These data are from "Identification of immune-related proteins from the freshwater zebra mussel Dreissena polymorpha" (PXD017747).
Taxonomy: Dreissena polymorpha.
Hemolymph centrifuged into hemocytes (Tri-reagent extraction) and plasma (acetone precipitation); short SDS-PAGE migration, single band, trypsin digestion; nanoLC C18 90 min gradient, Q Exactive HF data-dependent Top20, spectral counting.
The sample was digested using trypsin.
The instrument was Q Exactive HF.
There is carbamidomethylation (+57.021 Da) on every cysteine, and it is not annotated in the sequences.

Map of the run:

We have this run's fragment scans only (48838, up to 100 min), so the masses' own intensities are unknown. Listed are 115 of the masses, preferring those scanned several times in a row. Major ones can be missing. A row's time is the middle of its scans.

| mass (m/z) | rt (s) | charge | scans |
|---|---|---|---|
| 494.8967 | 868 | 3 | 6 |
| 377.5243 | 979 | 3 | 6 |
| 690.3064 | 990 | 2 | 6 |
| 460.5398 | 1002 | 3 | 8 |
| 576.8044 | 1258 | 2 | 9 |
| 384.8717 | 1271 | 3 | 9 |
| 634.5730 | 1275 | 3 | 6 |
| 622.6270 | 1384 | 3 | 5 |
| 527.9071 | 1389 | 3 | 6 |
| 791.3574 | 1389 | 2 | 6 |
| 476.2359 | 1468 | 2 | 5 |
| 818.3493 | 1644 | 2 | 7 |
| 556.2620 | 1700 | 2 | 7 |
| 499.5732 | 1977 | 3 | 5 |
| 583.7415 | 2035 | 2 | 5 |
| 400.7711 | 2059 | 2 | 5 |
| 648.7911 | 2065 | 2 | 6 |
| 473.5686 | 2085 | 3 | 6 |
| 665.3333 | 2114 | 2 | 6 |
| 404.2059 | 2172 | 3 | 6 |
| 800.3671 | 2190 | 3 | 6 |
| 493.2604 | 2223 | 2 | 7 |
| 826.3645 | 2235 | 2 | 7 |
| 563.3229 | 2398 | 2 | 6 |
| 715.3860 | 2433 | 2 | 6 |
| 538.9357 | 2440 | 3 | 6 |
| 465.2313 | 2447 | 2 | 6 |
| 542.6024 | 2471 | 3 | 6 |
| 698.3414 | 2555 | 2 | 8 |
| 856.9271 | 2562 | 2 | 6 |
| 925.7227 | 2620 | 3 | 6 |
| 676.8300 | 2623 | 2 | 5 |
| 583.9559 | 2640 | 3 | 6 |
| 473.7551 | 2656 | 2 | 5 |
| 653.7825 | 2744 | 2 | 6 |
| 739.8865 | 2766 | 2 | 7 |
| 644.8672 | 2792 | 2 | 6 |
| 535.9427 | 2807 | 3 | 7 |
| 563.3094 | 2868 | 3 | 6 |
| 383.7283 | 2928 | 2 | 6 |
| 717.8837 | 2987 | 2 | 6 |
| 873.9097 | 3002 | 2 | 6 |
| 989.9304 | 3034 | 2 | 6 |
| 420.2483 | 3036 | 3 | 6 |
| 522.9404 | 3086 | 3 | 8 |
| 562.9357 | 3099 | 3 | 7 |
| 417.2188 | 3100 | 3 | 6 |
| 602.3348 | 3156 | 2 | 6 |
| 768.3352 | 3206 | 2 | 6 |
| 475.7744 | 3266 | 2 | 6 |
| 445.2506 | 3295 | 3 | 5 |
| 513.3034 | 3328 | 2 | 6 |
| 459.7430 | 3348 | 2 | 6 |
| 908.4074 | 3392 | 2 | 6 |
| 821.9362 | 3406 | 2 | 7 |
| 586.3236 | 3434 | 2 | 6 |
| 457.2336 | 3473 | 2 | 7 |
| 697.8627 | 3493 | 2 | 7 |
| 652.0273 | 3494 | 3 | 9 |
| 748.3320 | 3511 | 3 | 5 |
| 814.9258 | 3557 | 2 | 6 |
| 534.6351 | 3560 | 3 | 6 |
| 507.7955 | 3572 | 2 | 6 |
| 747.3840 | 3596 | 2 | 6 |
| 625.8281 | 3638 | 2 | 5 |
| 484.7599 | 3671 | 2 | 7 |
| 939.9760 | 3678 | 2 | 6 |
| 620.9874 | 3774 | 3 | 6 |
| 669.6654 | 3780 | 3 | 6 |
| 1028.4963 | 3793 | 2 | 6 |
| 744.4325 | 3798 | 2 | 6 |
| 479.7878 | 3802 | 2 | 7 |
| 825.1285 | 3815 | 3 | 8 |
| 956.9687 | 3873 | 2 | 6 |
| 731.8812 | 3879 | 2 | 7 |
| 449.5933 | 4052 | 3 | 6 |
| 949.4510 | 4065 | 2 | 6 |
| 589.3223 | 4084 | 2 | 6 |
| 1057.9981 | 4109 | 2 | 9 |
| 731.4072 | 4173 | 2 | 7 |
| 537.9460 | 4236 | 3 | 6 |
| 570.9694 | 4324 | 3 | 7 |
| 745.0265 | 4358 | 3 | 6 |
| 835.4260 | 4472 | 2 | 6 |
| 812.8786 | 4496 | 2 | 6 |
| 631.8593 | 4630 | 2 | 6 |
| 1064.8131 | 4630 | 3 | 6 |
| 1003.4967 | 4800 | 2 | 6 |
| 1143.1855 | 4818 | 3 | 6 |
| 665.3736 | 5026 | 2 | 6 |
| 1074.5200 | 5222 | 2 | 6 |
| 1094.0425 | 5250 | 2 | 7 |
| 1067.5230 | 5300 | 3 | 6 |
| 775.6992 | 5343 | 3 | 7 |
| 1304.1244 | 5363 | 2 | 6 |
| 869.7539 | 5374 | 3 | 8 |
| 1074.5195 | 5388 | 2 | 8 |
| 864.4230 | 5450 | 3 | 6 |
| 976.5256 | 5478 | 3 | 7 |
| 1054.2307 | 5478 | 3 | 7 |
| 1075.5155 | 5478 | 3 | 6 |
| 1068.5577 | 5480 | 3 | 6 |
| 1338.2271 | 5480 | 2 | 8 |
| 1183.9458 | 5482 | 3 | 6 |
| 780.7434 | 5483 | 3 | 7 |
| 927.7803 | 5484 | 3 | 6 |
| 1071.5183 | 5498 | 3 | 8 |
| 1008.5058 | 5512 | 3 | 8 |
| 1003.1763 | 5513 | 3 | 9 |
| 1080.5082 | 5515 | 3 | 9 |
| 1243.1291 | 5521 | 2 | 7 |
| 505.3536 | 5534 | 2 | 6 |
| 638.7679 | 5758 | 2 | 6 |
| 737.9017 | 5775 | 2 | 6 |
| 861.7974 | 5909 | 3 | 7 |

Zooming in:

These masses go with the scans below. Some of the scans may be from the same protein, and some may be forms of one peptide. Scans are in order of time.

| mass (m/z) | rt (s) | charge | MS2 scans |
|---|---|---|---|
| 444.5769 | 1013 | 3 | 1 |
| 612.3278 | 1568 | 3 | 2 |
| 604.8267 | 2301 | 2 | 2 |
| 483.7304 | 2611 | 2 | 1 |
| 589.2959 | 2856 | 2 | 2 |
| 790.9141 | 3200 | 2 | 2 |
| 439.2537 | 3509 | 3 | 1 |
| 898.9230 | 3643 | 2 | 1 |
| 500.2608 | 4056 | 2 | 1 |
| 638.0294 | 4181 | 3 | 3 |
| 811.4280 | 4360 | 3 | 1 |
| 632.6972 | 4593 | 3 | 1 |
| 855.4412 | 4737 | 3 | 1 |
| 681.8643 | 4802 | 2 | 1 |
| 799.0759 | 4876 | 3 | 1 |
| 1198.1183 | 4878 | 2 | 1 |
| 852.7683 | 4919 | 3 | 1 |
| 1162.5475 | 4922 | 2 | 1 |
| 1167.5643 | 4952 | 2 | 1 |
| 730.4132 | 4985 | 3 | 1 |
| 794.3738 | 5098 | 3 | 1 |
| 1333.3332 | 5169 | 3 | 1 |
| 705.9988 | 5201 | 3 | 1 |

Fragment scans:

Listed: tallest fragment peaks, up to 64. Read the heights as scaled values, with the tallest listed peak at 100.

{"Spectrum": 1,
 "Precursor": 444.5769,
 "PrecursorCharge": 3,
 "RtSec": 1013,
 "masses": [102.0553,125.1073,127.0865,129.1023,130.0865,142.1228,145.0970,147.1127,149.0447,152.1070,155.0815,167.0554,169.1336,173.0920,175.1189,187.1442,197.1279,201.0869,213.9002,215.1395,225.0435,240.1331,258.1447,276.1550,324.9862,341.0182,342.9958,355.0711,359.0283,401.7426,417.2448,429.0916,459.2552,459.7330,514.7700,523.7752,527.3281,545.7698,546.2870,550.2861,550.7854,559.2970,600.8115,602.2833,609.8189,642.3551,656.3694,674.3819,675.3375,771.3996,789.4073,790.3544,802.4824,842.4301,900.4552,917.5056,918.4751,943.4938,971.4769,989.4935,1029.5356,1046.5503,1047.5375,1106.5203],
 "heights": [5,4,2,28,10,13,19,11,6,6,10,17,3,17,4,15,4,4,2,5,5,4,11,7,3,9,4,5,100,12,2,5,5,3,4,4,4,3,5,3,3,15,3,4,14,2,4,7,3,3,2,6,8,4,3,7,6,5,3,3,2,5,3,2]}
Fragment ions: {"129.1023": "y1-18", "559.2970": "y9^2+", "187.1442": "a2", "609.8189": "y10^2+", "401.7426": "y6^2+", "258.1447": "y2-18", "147.1127": "y1", "130.0865": "y1-17", "802.4824": "y6", "674.3819": "y5", "276.1550": "y2", "917.5056": "y7", "215.1395": "b2", "1046.5503": "y8", "459.2552": "y7^2+", "102.0553": "E immonium", "197.1279": "b2-18", "656.3694": "y5-18", "523.7752": "y8^2+", "514.7700": "y8-18^2+", "527.3281": "internal KRIE", "550.7854": "y9-17^2+", "600.8115": "y10-18^2+", "550.2861": "y9-18^2+"}
Match: LTAEDKRIEEK
Confidence: 99%
Not ruled out: none
From: C1q domain-containing protein (DPMN_099130, A0A9D4LEB7)

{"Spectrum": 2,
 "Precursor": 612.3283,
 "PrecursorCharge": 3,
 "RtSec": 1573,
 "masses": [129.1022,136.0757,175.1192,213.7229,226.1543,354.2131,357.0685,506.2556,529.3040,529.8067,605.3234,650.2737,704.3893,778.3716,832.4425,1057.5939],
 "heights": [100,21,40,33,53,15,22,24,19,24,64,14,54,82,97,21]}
Fragment ions: no ion series assigned
Match: no confident match

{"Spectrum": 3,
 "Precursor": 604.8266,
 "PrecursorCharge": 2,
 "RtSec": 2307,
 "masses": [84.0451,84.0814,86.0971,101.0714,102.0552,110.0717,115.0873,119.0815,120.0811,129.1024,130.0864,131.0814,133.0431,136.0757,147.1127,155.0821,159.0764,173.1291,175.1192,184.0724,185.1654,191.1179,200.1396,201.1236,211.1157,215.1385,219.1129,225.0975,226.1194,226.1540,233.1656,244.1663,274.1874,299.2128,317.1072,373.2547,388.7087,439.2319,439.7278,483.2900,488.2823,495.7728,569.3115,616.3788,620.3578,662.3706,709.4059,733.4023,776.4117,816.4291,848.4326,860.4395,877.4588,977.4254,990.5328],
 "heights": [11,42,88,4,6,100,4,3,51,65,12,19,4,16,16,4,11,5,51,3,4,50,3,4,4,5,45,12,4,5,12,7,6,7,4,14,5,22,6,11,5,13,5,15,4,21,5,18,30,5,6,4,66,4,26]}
Fragment ions: {"86.0971": "L/I immonium", "877.4588": "y7", "175.1192": "y1", "120.0811": "F immonium", "191.1179": "a2", "219.1129": "b2", "84.0814": "K-17 immonium", "776.4117": "y6", "990.5328": "y8", "439.2319": "y7^2+", "616.3788": "y5", "373.2547": "y3", "495.7728": "y8^2+", "274.1874": "y2", "569.3115": "y9^2+", "215.1385": "internal IT", "388.7087": "y6^2+", "488.2823": "y4", "133.0431": "C(cam) immonium", "860.4395": "y7-17"}
Match: AFITCKDVVR
Confidence: 99%
Not ruled out: none
From: Uncharacterized protein (DPMN_006176, A0A9D4RXI0)

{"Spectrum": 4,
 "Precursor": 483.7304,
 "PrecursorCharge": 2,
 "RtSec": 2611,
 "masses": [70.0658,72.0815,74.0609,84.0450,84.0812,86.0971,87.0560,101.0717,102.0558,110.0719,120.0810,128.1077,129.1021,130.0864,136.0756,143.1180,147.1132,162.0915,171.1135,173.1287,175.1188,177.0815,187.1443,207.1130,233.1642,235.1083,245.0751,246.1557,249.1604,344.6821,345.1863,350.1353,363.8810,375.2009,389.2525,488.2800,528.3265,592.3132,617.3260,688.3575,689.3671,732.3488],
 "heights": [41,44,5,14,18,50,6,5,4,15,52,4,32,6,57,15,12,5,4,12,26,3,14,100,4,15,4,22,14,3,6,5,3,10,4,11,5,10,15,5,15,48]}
Fragment ions: {"207.1130": "a2", "120.0810": "F immonium", "86.0971": "L/I immonium", "732.3488": "y6", "175.1188": "y1", "246.1557": "y2", "617.3260": "y5", "235.1083": "b2", "84.0450": "E-18 immonium", "488.2800": "y4", "375.2009": "y3", "350.1353": "b3", "245.0751": "internal DE", "102.0558": "E immonium"}
Match: SFDELEAR
Confidence: 99%
Not ruled out: none
From: Carboxypeptidase Q (DPMN_095497, A0A9D4R4J0)

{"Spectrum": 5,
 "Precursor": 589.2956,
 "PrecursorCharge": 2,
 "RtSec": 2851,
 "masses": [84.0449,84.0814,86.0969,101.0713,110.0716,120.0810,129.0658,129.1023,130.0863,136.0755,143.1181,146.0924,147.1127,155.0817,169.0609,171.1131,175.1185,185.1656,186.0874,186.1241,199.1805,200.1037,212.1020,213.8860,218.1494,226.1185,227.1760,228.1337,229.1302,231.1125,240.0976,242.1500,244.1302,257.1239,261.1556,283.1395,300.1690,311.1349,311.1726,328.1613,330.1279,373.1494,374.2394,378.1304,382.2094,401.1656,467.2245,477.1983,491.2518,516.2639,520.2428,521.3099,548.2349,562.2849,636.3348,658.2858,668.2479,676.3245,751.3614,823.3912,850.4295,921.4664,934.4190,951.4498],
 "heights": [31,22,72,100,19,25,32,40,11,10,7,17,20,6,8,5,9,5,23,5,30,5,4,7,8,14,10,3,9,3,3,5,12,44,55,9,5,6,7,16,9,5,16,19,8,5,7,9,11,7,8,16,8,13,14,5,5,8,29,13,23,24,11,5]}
Fragment ions: {"101.0713": "a2", "86.0969": "L/I immonium", "261.1556": "y2", "257.1239": "b3", "129.1023": "y1-18", "129.0658": "b2", "84.0449": "Q-17 immonium", "751.3614": "y6", "120.0810": "F immonium", "921.4664": "y8", "186.0874": "internal GQ", "850.4295": "y7", "84.0814": "K-17 immonium", "147.1127": "y1", "378.1304": "internal DDF", "521.3099": "y4", "328.1613": "b4", "374.2394": "y3", "636.3348": "y5", "244.1302": "y2-17", "130.0863": "y1-17", "229.1302": "a3", "330.1279": "internal VDD", "477.1983": "internal VDDF", "143.1181": "internal AV-28", "516.2639": "y9-18^2+", "311.1349": "b4-17", "200.1037": "internal QA", "401.1656": "internal AVDD", "171.1131": "internal AV", "300.1690": "a4", "240.0976": "b3-17", "228.1337": "internal IN"}
Match: AGQAVDDFINK
Confidence: 99%
Not ruled out: none
From: 6-phosphogluconate dehydrogenase, decarboxylating (DPMN_119591, A0A9D4GMA0)

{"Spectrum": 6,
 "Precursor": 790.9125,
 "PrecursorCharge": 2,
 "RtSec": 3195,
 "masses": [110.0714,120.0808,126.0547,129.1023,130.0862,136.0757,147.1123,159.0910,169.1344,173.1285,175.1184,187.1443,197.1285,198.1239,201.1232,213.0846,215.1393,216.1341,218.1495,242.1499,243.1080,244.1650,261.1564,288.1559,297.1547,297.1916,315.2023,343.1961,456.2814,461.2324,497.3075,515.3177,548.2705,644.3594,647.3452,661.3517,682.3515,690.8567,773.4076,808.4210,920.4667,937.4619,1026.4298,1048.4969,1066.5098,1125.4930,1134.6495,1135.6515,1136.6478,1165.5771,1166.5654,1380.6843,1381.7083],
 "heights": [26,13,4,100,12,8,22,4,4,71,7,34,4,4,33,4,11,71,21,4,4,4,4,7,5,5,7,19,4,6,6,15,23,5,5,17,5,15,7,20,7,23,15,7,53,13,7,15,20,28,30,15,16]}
Fragment ions: {"129.1023": "y1-18", "173.1285": "a2", "216.1341": "internal SK", "1066.5098": "y9", "201.1232": "b2", "1165.5771": "y10", "548.2705": "y5", "937.4619": "y8", "147.1123": "y1", "218.1495": "y2", "808.4210": "y7", "661.3517": "y6", "515.3177": "b5", "1380.6843": "y12", "690.8567": "y12^2+", "120.0808": "F immonium", "130.0862": "y1-17", "920.4667": "b8", "773.4076": "b7", "315.2023": "internal VSK", "288.1559": "b3", "1048.4969": "y9-18", "461.2324": "y4", "497.3075": "b5-18", "297.1916": "internal VSK-18", "682.3515": "b12^2+", "644.3594": "b6", "647.3452": "y11^2+", "198.1239": "internal SK-18"}
Match: TVSKVEEFLSNEAK
Confidence: 99%
Not ruled out: none
From: 6-phosphogluconate dehydrogenase, decarboxylating (DPMN_119591, A0A9D4GMA0)

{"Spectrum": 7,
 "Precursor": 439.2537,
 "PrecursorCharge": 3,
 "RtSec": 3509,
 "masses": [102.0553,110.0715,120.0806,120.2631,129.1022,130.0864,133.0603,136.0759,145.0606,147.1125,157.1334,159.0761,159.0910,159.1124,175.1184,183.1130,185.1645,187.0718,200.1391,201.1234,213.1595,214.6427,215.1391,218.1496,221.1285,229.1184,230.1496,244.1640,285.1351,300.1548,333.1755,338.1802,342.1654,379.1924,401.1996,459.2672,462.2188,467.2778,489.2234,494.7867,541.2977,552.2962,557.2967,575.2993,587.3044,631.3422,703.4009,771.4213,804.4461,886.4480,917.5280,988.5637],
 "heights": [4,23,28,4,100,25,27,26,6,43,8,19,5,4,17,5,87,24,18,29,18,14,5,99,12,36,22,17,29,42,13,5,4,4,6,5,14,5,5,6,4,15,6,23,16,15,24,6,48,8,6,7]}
Fragment ions: {"129.1022": "y1-18", "218.1496": "y2", "185.1645": "a2", "804.4461": "y7", "147.1125": "y1", "300.1548": "internal LDA", "229.1184": "internal LD", "201.1234": "y2-17", "130.0864": "y1-17", "187.0718": "internal DA", "703.4009": "y6", "575.2993": "y5", "230.1496": "internal TK", "159.0761": "internal DA-28", "200.1391": "y2-18", "213.1595": "b2", "552.2962": "y10^2+", "462.2188": "y4", "333.1755": "y3", "988.5637": "y9", "917.5280": "y8", "401.1996": "internal DALT", "557.2967": "y5-18", "494.7867": "y9^2+", "459.2672": "y8^2+", "215.1391": "internal LT", "102.0553": "E immonium"}
Match: VLDALTKLEDAK
Confidence: 99%
Not ruled out: none
From: Uncharacterized protein (DPMN_133650, A0A9D4FYA8)

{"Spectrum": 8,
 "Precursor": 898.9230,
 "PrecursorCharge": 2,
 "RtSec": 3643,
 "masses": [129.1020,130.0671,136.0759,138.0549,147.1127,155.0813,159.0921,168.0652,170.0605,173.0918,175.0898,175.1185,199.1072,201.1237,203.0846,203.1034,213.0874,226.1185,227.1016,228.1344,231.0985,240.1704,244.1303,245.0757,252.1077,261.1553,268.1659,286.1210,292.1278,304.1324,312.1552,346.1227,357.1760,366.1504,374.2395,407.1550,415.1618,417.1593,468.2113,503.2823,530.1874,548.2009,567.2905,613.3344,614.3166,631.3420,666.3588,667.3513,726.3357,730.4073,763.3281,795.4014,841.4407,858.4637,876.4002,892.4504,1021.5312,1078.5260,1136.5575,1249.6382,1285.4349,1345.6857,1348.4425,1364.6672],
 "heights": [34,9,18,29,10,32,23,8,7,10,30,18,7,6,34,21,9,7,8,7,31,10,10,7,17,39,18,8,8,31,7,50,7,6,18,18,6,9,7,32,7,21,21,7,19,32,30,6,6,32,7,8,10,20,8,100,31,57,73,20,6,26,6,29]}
Fragment ions: {"1136.5575": "y9", "346.1227": "internal TED", "261.1553": "y2", "129.1020": "y1-18", "203.0846": "b2", "631.3420": "y5", "503.2823": "y4", "155.0813": "internal AT-18", "730.4073": "y6", "1021.5312": "y8", "304.1324": "b3", "231.0985": "internal TE", "175.0898": "a2", "1364.6672": "y11", "548.2009": "b5", "203.1034": "internal TE-28", "1249.6382": "y10", "858.4637": "y7", "614.3166": "y5-17", "374.2395": "y3", "136.0759": "Y immonium", "407.1550": "internal DYQ", "173.0918": "internal AT", "841.4407": "y7-17", "147.1127": "y1", "244.1303": "y2-17", "417.1593": "internal ATED", "213.0874": "internal TE-18", "286.1210": "b3-18", "292.1278": "internal YQ", "245.0757": "internal ED", "613.3344": "y5-18", "357.1760": "internal VQE", "228.1344": "internal QV", "530.1874": "b5-18", "415.1618": "b4-18"}
Match: MATEDIDYQVQELNK
Confidence: 99%
Not ruled out: none
From: Uncharacterized protein (DPMN_083583, A0A9D3YCU6)

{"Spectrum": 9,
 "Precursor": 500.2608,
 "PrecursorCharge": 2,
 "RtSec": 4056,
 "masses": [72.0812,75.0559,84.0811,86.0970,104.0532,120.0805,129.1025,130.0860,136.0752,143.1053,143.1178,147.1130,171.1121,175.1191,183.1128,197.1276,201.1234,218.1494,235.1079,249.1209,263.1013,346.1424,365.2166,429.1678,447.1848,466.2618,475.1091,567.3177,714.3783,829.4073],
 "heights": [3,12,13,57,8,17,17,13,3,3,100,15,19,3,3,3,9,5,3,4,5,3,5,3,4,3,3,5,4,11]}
Fragment ions: {"143.1178": "a2", "86.0970": "L/I immonium", "171.1121": "b2", "129.1025": "y1-18", "120.0805": "F immonium", "147.1130": "y1", "130.0860": "y1-17", "84.0811": "K-17 immonium", "829.4073": "y7", "201.1234": "y2-17", "365.2166": "y3", "567.3177": "y5", "263.1013": "internal DF", "218.1494": "y2", "714.3783": "y6", "249.1209": "internal FT", "235.1079": "internal DF-28", "466.2618": "y4"}
Match: GIDFTTFAK
Confidence: 99%
Not ruled out: none
From: FZ domain-containing protein (DPMN_184220, A0A9D4DI38)

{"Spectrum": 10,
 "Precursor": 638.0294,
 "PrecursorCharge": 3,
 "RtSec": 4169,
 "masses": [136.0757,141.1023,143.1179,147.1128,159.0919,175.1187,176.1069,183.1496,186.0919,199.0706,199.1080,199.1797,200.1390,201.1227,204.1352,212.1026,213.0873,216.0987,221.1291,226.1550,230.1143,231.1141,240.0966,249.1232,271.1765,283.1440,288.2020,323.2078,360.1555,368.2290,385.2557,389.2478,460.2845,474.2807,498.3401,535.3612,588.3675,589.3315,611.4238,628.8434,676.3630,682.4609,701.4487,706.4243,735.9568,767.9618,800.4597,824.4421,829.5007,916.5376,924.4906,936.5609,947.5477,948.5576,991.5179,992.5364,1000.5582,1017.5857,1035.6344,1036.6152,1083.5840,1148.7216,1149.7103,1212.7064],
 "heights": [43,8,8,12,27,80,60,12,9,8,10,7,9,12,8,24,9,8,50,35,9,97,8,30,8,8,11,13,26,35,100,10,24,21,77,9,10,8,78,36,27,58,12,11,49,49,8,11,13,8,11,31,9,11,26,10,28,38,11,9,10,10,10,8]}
Fragment ions: {"385.2557": "y3", "231.1141": "b2-18", "175.1187": "y1", "611.4238": "y5", "498.3401": "y4", "682.4609": "y6", "221.1291": "a2", "767.9618": "y14^2+", "735.9568": "y14-64^2+", "226.1550": "internal PK", "368.2290": "y3-17", "936.5609": "y9-64", "249.1232": "b2", "1000.5582": "y9", "360.1555": "b3-18", "323.2078": "internal PPK", "829.5007": "y7", "288.2020": "y2", "1035.6344": "y10-64", "1148.7216": "y11-64", "1083.5840": "b10", "535.3612": "internal PPKLV", "1212.7064": "y11", "271.1765": "y2-17"}
Match: FTEPPKLVGNM[Oxidation]ALLPLR
Confidence: 99%
Not ruled out: none
From: Actin-related protein 2/3 complex subunit 3 (DPMN_010265, A0A9D4MYH8)

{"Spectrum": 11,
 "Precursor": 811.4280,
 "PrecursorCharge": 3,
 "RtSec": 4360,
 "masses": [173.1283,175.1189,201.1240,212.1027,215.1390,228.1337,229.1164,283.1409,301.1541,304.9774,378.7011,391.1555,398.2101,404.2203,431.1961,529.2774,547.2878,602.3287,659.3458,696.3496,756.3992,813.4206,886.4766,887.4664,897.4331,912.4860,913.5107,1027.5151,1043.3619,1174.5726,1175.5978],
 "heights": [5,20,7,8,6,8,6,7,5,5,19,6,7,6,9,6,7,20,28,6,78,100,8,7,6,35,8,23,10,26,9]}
Fragment ions: {"813.4206": "y8", "756.3992": "y7", "912.4860": "y9", "659.3458": "y6", "1174.5726": "y11", "1027.5151": "y10", "602.3287": "y5", "175.1189": "y1", "378.7011": "y7^2+", "431.1961": "b4-17", "228.1337": "internal VQ", "886.4766": "b8-17", "212.1027": "b2-18", "398.2101": "y8-18^2+", "283.1409": "b3-18", "547.2878": "b5", "201.1240": "internal EV-28", "887.4664": "b16^2+", "529.2774": "b5-18", "229.1164": "internal EV", "404.2203": "y3", "301.1541": "b3"}
Match: QTAFVKEVVQQFDVGPGPTQTR
Confidence: 99%
Not ruled out: none
From: VWFA domain-containing protein (DPMN_110612, A0A9D4KCQ4)

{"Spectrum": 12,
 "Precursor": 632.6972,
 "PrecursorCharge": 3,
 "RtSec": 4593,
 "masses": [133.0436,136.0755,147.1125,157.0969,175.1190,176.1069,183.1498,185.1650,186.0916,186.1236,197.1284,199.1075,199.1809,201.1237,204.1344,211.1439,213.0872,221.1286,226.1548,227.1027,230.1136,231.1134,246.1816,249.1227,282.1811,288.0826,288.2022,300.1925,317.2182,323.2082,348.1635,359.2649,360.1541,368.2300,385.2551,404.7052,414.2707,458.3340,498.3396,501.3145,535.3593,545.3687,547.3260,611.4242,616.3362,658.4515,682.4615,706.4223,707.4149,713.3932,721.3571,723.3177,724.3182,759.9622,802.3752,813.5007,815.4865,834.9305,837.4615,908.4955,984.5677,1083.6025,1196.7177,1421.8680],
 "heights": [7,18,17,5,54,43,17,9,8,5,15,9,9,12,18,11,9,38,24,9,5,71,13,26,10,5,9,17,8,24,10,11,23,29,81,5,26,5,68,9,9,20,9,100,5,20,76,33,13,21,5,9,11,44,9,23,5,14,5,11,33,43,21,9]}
Compared with scan 10, the neutral mass is about 16.00 Da lighter. The peaks in common include that scan's b2, y1, y2, y3, y4, y5 and y6. Moved by the same mass, divided by the ion's charge: that scan's y7 to 813.5007, y9 to 984.5677, y11 to 1196.7177, y14^2+ to 759.9622.
Fragment ions: {"611.4242": "y5", "385.2551": "y3", "682.4615": "y6", "231.1134": "b2-18", "498.3396": "y4", "175.1190": "y1", "759.9622": "y14^2+", "221.1286": "a2", "984.5677": "y9", "368.2300": "y3-17", "249.1227": "b2", "226.1548": "internal PK", "323.2082": "internal PPK", "813.5007": "y7", "360.1541": "b3-18", "1196.7177": "y11", "183.1498": "internal LP-28", "211.1439": "internal LP", "199.1075": "internal EP-28", "535.3593": "internal PPKLV", "227.1027": "internal EP", "1421.8680": "y13", "288.2022": "y2", "157.0969": "internal VG", "815.4865": "y15-18^2+"}
Match: FTEPPKLVGNMALLPLR
Confidence: 99%
Not ruled out: none
From: Actin-related protein 2/3 complex subunit 3 (DPMN_010265, A0A9D4MYH8)

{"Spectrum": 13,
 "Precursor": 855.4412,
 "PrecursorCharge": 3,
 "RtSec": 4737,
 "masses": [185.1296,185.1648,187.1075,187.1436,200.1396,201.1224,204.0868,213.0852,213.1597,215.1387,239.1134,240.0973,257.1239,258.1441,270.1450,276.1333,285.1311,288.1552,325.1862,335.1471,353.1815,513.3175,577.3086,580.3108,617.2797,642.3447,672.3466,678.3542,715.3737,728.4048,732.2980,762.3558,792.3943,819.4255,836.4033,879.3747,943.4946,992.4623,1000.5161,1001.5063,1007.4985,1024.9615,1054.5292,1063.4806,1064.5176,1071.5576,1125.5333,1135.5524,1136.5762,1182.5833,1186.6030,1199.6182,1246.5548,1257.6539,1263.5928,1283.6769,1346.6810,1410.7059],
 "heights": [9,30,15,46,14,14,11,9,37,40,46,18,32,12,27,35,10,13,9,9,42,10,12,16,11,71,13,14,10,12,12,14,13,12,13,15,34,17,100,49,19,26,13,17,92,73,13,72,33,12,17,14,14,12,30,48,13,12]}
Fragment ions: {"1000.5161": "y11-64", "1064.5176": "y11", "1135.5524": "y12", "642.3447": "b11-18^2+", "1283.6769": "b11-18", "239.1134": "b2-18", "353.1815": "b3-17", "943.4946": "y10-64", "257.1239": "b2", "1263.5928": "y13", "1007.4985": "y10", "240.0973": "b2-17", "1186.6030": "b23-18^2+", "580.3108": "b5-18", "678.3542": "y6", "1346.6810": "y14-64", "792.3943": "y7", "1410.7059": "y14", "728.4048": "y7-64", "577.3086": "y5", "715.3737": "b12^2+"}
Match: QQILDKLDSIFQAGGGTNTAM[Oxidation]ALR
Confidence: 90%
Not ruled out: none
From: VWFA domain-containing protein (DPMN_110612, A0A9D4KCQ4)

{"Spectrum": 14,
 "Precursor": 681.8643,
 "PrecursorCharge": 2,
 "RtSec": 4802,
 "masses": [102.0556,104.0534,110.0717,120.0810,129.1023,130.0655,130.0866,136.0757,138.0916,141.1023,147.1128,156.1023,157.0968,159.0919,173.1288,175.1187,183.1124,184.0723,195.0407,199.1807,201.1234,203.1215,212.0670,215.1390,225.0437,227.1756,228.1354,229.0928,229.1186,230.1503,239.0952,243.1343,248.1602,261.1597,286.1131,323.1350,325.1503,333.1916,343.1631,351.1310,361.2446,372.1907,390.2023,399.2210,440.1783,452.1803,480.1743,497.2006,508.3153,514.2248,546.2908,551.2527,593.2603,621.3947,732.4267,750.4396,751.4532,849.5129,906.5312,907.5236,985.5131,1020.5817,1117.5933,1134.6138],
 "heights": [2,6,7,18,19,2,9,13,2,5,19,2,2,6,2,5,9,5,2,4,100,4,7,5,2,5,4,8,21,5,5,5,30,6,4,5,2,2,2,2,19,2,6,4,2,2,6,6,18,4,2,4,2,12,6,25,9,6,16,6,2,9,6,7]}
Fragment ions: {"201.1234": "a2", "248.1602": "y2", "750.4396": "y6", "229.1186": "b2", "129.1023": "y1-18", "147.1128": "y1", "361.2446": "y3", "120.0810": "F immonium", "508.3153": "y4", "906.5312": "y8", "621.3947": "y5", "130.0866": "y1-17", "1020.5817": "y9", "229.0928": "internal NN", "1134.6138": "y10", "390.2023": "internal ELF", "261.1597": "internal LF", "849.5129": "y7", "1117.5933": "y10-17", "732.4267": "y6-18", "497.2006": "b5-17", "215.1390": "internal LT", "230.1503": "y2-18", "243.1343": "internal EL", "399.2210": "internal GVEL", "286.1131": "internal NNG", "514.2248": "b5", "228.1354": "internal LN", "343.1631": "b3", "102.0556": "E immonium", "325.1503": "b3-18", "157.0968": "internal GV", "440.1783": "b4-17", "372.1907": "internal ELF-18"}
Match: DLNNGVELFLTK
Confidence: 99%
Not ruled out: none
From: VWFA domain-containing protein (DPMN_110612, A0A9D4KCQ4)

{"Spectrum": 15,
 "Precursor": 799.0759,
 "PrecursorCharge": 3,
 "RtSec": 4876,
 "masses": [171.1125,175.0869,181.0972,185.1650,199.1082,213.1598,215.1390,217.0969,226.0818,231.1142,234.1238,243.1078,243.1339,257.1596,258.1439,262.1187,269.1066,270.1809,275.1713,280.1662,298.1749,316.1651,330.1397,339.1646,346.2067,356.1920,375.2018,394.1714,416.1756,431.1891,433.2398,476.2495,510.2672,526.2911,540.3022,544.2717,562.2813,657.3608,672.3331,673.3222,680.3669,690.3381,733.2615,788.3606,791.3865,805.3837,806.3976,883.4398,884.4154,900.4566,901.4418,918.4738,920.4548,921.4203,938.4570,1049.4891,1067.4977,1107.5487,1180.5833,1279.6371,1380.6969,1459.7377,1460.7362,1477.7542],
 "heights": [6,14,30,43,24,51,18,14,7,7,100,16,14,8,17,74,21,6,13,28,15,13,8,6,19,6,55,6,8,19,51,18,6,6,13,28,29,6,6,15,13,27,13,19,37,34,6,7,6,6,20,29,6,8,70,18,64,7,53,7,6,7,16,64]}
Fragment ions: {"234.1238": "a2", "262.1187": "b2", "938.4570": "y8", "1477.7542": "y13", "1067.4977": "y9", "375.2018": "b3", "1180.5833": "y10", "213.1598": "internal VI", "433.2398": "y4", "185.1650": "internal VI-28", "791.3865": "y7", "805.3837": "b7", "181.0972": "internal PT-18", "562.2813": "y5", "918.4738": "b8", "544.2717": "y5-18", "280.1662": "internal PTV-18", "690.3381": "y6", "199.1082": "internal PT", "901.4418": "b8-17", "788.3606": "b7-17", "431.1891": "internal TSNQ", "346.2067": "y3", "1049.4891": "y9-18", "476.2495": "b4", "215.1390": "internal IT", "258.1439": "y2-17", "1460.7362": "y13-17", "243.1078": "internal NQ", "298.1749": "internal PTV", "243.1339": "internal IE", "275.1713": "y2", "540.3022": "internal PTVIE", "416.1756": "internal QESA", "257.1596": "y2-18", "921.4203": "y8-17", "330.1397": "internal SNQ", "1459.7377": "y13-18", "1380.6969": "y12", "171.1125": "internal PT-28", "900.4566": "b8-18", "356.1920": "internal NQL", "672.3331": "y6-18", "920.4548": "y8-18"}
Match: NFITSNQLPTVIEFTQESAQK
Confidence: 99%
Not ruled out: none
From: Protein disulfide-isomerase (DPMN_032325, A0A9D4M3R1)

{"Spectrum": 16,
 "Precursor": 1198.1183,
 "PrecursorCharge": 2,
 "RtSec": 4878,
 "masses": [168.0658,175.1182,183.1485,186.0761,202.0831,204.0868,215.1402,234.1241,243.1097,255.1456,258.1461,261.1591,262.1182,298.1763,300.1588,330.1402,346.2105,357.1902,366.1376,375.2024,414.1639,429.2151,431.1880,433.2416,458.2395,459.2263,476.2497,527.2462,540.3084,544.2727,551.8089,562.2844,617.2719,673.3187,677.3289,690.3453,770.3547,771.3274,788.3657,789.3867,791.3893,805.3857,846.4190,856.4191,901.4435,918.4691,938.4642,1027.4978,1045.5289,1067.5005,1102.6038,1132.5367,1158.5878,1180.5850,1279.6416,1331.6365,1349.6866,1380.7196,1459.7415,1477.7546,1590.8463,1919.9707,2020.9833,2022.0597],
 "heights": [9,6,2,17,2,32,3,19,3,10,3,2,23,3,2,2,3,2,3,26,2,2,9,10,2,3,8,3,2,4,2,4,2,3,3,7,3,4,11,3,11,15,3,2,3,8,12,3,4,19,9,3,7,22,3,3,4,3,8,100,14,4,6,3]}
The same neutral mass as scan 15, at another charge and at about the same time. Recurring here: that scan's y5, y6, y7, y8, y9, y10, y12 and y13.
Fragment ions: {"1477.7546": "y13", "375.2024": "b3", "262.1182": "b2", "1180.5850": "y10", "234.1241": "a2", "1067.5005": "y9", "805.3857": "b7", "1590.8463": "y14", "938.4642": "y8", "791.3893": "y7", "788.3657": "b7-17", "433.2416": "y4", "431.1880": "internal TSNQ", "1459.7415": "y13-18", "476.2497": "b4", "918.4691": "b8", "690.3453": "y6", "1919.9707": "y17", "562.2844": "y5", "544.2727": "y5-18", "215.1402": "internal IT", "673.3187": "y6-17", "1380.7196": "y12", "243.1097": "internal NQ", "901.4435": "b8-17", "258.1461": "y2-17", "459.2263": "b4-17", "677.3289": "b6", "346.2105": "y3", "1279.6416": "y11", "298.1763": "internal PTV", "357.1902": "b3-18", "202.0831": "internal SN", "330.1402": "internal SNQ", "458.2395": "b4-18", "261.1591": "internal FI"}
Match: NFITSNQLPTVIEFTQESAQK
Confidence: 90%
Not ruled out: none
From: Protein disulfide-isomerase (DPMN_032325, A0A9D4M3R1)

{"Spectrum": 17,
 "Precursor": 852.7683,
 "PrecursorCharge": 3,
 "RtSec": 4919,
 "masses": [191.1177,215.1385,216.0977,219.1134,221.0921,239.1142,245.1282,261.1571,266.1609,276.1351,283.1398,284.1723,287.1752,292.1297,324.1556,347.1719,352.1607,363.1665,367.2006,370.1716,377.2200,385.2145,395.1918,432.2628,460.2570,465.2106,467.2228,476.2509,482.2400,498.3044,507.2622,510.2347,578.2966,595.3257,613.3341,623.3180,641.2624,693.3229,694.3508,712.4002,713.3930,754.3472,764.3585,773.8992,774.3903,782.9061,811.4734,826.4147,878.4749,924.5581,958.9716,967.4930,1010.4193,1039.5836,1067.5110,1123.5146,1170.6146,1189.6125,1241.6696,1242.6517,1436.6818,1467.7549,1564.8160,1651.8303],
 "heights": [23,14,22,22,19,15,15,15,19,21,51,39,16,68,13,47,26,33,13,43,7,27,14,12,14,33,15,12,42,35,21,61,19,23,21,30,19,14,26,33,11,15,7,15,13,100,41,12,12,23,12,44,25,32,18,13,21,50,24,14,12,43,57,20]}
Fragment ions: no ion series assigned
Match: unassigned

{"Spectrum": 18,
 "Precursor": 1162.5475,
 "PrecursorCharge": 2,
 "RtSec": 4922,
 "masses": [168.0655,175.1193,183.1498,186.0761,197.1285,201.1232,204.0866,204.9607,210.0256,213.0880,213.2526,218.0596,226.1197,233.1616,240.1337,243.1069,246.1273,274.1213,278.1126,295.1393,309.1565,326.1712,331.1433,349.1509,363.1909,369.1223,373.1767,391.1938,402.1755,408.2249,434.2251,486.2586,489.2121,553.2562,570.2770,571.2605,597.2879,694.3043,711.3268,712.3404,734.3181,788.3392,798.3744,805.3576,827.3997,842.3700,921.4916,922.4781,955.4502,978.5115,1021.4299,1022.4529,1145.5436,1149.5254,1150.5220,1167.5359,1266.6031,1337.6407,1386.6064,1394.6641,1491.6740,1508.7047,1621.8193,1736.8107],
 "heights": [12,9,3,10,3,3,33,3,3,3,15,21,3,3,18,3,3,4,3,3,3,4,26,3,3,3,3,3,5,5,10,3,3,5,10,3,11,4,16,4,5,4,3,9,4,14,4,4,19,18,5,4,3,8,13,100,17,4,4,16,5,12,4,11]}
Fragment ions: {"1167.5359": "y10", "331.1433": "b3", "218.0596": "b2", "955.4502": "y8", "1266.6031": "y11", "1394.6641": "y13", "711.3268": "y6", "842.3700": "y7", "1508.7047": "y14", "597.2879": "y5", "1736.8107": "y16", "434.2251": "y4", "1149.5254": "y10-18", "734.3181": "internal PDLMNY", "1491.6740": "y14-17", "326.1712": "internal PDL", "1337.6407": "y12", "274.1213": "internal CL", "694.3043": "y6-17", "197.1285": "internal VP", "363.1909": "y3", "243.1069": "internal NGA", "489.2121": "b5", "798.3744": "b8-18", "278.1126": "internal NY", "246.1273": "internal CL-28", "349.1509": "internal NYA", "213.0880": "internal PD"}
Match: GCLASVDLNGAVPDLMNYATDK
Confidence: 99%
Not ruled out: none
From: Laminin G domain-containing protein (DPMN_186673, A0A9D4I9K3)

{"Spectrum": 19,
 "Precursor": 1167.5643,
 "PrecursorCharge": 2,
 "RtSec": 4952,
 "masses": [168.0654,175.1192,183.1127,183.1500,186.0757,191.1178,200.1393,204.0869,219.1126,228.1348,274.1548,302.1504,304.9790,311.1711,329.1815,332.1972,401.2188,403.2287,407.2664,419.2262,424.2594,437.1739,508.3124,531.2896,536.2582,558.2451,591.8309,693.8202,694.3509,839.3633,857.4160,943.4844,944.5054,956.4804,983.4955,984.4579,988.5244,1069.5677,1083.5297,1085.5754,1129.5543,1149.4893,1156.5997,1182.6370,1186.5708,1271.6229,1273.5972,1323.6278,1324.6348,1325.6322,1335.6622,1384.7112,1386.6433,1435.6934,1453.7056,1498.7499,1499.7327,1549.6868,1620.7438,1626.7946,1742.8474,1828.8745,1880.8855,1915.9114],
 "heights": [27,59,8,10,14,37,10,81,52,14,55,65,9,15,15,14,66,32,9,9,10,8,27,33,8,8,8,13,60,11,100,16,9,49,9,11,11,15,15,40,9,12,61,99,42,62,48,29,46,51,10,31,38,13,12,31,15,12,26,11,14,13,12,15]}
Fragment ions: {"857.4160": "y6", "401.2188": "b4-18", "1271.6229": "y10", "1156.5997": "y9", "694.3509": "y5", "175.1192": "y1", "219.1126": "b2", "956.4804": "y7", "191.1178": "a2", "531.2896": "y4", "403.2287": "y3", "1384.7112": "y11", "1498.7499": "y12", "1069.5677": "y8", "1915.9114": "y16", "228.1348": "internal NL", "332.1972": "b3", "1828.8745": "y15", "1626.7946": "y13", "200.1393": "internal NL-28", "419.2262": "b4"}
Match: AFLSSSDQNLDSLVYYQLDR
Confidence: 99%
Not ruled out: none
From: FZ domain-containing protein (DPMN_184220, A0A9D4DI38)

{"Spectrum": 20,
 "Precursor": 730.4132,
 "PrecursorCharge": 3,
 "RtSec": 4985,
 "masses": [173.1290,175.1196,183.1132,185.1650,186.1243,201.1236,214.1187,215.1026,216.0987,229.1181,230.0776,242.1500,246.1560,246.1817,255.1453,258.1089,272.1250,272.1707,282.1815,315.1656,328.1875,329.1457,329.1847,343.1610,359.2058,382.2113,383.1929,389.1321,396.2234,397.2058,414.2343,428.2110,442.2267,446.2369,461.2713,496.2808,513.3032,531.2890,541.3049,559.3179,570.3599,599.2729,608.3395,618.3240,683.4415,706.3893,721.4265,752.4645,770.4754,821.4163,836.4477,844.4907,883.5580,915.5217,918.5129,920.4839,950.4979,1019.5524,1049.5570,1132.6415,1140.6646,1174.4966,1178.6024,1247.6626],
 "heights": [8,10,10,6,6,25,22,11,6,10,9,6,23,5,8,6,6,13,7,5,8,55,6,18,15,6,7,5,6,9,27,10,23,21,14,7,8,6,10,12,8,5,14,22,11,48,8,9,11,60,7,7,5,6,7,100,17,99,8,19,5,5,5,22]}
Fragment ions: {"950.4979": "y8", "608.3395": "y5", "461.2713": "y4", "683.4415": "b6", "770.4754": "b7", "752.4645": "b7-18", "721.4265": "y6", "570.3599": "b5", "1049.5570": "y9", "836.4477": "y7", "883.5580": "b8", "1140.6646": "b10", "246.1817": "y2", "1178.6024": "y10"}
Match: KLQSLISLQEVNDLFSQVK
Confidence: 90%
Not ruled out: none
From: Uncharacterized protein (DPMN_083583, A0A9D3YCU6)
Another precursor seems to contribute: GGVDIVVDFISSPR (2+, m/z 730.89): y1 175.1196, b3 214.1187, y2 272.1707, b4 329.1457, y3 359.2058, b5 442.2267, y4 446.2369, y5 559.3179, y6 706.3893, y7 821.4163, y8 920.4839, y9 1019.5524, y10 1132.6415, y11 1247.6626

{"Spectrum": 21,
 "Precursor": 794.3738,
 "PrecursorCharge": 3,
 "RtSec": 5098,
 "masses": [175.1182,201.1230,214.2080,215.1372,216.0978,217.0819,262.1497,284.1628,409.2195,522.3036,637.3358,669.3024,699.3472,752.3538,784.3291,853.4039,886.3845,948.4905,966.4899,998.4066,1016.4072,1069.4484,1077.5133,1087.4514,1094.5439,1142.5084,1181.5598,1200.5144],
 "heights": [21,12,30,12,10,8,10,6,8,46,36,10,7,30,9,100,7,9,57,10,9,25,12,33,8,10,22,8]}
Fragment ions: {"853.4039": "y7", "966.4899": "y8", "522.3036": "y4", "637.3358": "y5", "1087.4514": "b10", "752.3538": "y6", "1069.4484": "b10-18", "1181.5598": "y10", "175.1182": "y1", "201.1230": "internal LS", "215.1372": "internal LT", "1077.5133": "y9-17", "998.4066": "b9-18", "669.3024": "b6", "262.1497": "y2", "216.0978": "internal SQ", "1016.4072": "b9", "784.3291": "b7", "948.4905": "y8-18", "217.0819": "internal SE", "409.2195": "y3", "1094.5439": "y9"}
Match: MSEAIHDMTALSQLTDDIFSR
Confidence: 99%
Not ruled out: none
From: Deoxynucleoside triphosphate triphosphohydrolase SAMHD1 (DPMN_171769, A0A9D4IFG0)

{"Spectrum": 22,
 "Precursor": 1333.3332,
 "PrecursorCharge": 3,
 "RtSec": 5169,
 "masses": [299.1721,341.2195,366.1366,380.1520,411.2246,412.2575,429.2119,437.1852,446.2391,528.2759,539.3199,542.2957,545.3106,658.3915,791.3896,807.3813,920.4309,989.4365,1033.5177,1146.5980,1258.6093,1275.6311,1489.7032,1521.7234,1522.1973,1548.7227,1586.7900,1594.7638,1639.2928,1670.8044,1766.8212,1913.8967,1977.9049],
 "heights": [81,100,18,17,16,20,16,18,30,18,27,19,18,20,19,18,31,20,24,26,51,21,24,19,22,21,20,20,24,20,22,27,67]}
Fragment ions: {"341.2195": "b3", "299.1721": "internal NLA", "1977.9049": "y16", "1258.6093": "y21^2+", "920.4309": "y7", "446.2391": "internal NLAF", "539.3199": "internal PALEK", "1913.8967": "y16-64", "1146.5980": "y9", "1033.5177": "y8", "1275.6311": "y10", "1586.7900": "y13-64", "412.2575": "b4", "658.3915": "b6", "989.4365": "y16^2+", "1670.8044": "y28^2+", "1521.7234": "y25^2+", "791.3896": "y6", "542.2957": "b5-17", "411.2246": "internal PALE"}
Match: LNLAFVANLFN[Deamidated]TYPALEKPDDM[Oxidation]EVELIEETREEK
Confidence: 40%
Not ruled out: LNLAFVANLFNTYPALEKPDDM[Oxidation]EVELIEETREEK via the M+1 peak (prob. 35%); LNLAFVAN[Deamidated]LFNTYPALEKPDDM[Oxidation]EVELIEETREEK (prob. 10%)
From: Uncharacterized protein (DPMN_006176, A0A9D4RXI0)

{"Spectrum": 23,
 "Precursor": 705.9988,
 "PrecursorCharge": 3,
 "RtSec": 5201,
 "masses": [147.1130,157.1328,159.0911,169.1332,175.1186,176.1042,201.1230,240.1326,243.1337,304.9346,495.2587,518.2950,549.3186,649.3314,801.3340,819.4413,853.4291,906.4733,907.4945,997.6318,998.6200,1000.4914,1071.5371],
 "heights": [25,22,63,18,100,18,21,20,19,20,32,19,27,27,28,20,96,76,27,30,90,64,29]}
Fragment ions: {"175.1186": "y1", "853.4291": "y7", "1000.4914": "y8", "1071.5371": "y9", "801.3340": "b7", "649.3314": "y5", "518.2950": "y4", "243.1337": "internal LE"}
Match: QLNSNEDMLAFGFMTLER
Confidence: 90%
Not ruled out: none
From: Laminin G domain-containing protein (DPMN_186673, A0A9D4I9K3)

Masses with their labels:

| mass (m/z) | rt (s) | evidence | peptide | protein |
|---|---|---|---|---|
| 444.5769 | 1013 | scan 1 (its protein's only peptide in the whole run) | LTAEDKRIEEK | C1q domain-containing protein (A0A9D4LEB7) (rests on one peptide) |
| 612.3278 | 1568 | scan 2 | not assigned | - |
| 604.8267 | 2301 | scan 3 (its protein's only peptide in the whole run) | AFITCKDVVR | Uncharacterized protein (A0A9D4RXI0) (rests on one peptide) |
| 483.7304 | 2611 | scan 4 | SFDELEAR | Carboxypeptidase Q (A0A9D4R4J0) |
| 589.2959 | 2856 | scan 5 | AGQAVDDFINK | 6-phosphogluconate dehydrogenase, decarboxylating (A0A9D4GMA0) |
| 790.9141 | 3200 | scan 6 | TVSKVEEFLSNEAK | 6-phosphogluconate dehydrogenase, decarboxylating (A0A9D4GMA0) |
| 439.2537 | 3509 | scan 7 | VLDALTKLEDAK | Uncharacterized protein (A0A9D4FYA8) |
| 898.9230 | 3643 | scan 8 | MATEDIDYQVQELNK | Uncharacterized protein (A0A9D3YCU6) |
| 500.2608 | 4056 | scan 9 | GIDFTTFAK | FZ domain-containing protein (A0A9D4DI38) |
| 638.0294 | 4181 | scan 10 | FTEPPKLVGNM[Oxidation]ALLPLR | Actin-related protein 2/3 complex subunit 3 (A0A9D4MYH8) |
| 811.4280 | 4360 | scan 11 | QTAFVKEVVQQFDVGPGPTQTR | VWFA domain-containing protein (A0A9D4KCQ4) |
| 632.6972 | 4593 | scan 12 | FTEPPKLVGNMALLPLR | Actin-related protein 2/3 complex subunit 3 (A0A9D4MYH8) |
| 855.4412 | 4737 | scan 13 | QQILDKLDSIFQAGGGTNTAM[Oxidation]ALR | VWFA domain-containing protein (A0A9D4KCQ4) |
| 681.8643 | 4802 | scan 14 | DLNNGVELFLTK | VWFA domain-containing protein (A0A9D4KCQ4) |
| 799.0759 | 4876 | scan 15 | NFITSNQLPTVIEFTQESAQK | Protein disulfide-isomerase (A0A9D4M3R1) |
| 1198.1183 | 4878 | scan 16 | NFITSNQLPTVIEFTQESAQK | Protein disulfide-isomerase (A0A9D4M3R1) |
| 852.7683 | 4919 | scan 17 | not assigned | - |
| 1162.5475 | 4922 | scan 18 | GCLASVDLNGAVPDLMNYATDK | Laminin G domain-containing protein (A0A9D4I9K3) |
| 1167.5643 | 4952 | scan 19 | AFLSSSDQNLDSLVYYQLDR | FZ domain-containing protein (A0A9D4DI38) |
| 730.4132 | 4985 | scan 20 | KLQSLISLQEVNDLFSQVK | Uncharacterized protein (A0A9D3YCU6) |
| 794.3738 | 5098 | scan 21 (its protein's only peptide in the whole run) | MSEAIHDMTALSQLTDDIFSR | Deoxynucleoside triphosphate triphosphohydrolase SAMHD1 (A0A9D4IFG0) (rests on one peptide) |
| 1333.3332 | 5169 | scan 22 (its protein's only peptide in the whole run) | LNLAFVANLFN[Deamidated]TYPALEKPDDM[Oxidation]EVELIEETREEK (uncertain) | Uncharacterized protein (A0A9D4RXI0) (rests on one peptide) |
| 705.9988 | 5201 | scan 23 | QLNSNEDMLAFGFMTLER | Laminin G domain-containing protein (A0A9D4I9K3) |

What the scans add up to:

- Scans 3 and 22: 2 peptides of Uncharacterized protein (DPMN_006176, A0A9D4RXI0). These scans cover residues 12-21 and 26-59 of its 77 residues.
- Scans 5 and 6: 2 peptides of 6-phosphogluconate dehydrogenase, decarboxylating (DPMN_119591, A0A9D4GMA0). These scans cover residues 37-50 and 79-89 of its 484 residues.
- Scans 8 and 20: 2 peptides of Uncharacterized protein (DPMN_083583, A0A9D3YCU6). These scans cover residues 153-171 and 286-300 of its 552 residues.
- Scans 9 and 19: 2 peptides of FZ domain-containing protein (DPMN_184220, A0A9D4DI38). These scans cover residues 511-519 and 1678-1697 of its 1814 residues.
- Scans 11, 13 and 14: 3 peptides of VWFA domain-containing protein (DPMN_110612, A0A9D4KCQ4). These scans cover residues 46-67, 305-328 and 602-613 of its 633 residues.
- Scans 18 and 23: 2 peptides of Laminin G domain-containing protein (DPMN_186673, A0A9D4I9K3). These scans cover residues 124-145 and 217-234 of its 505 residues.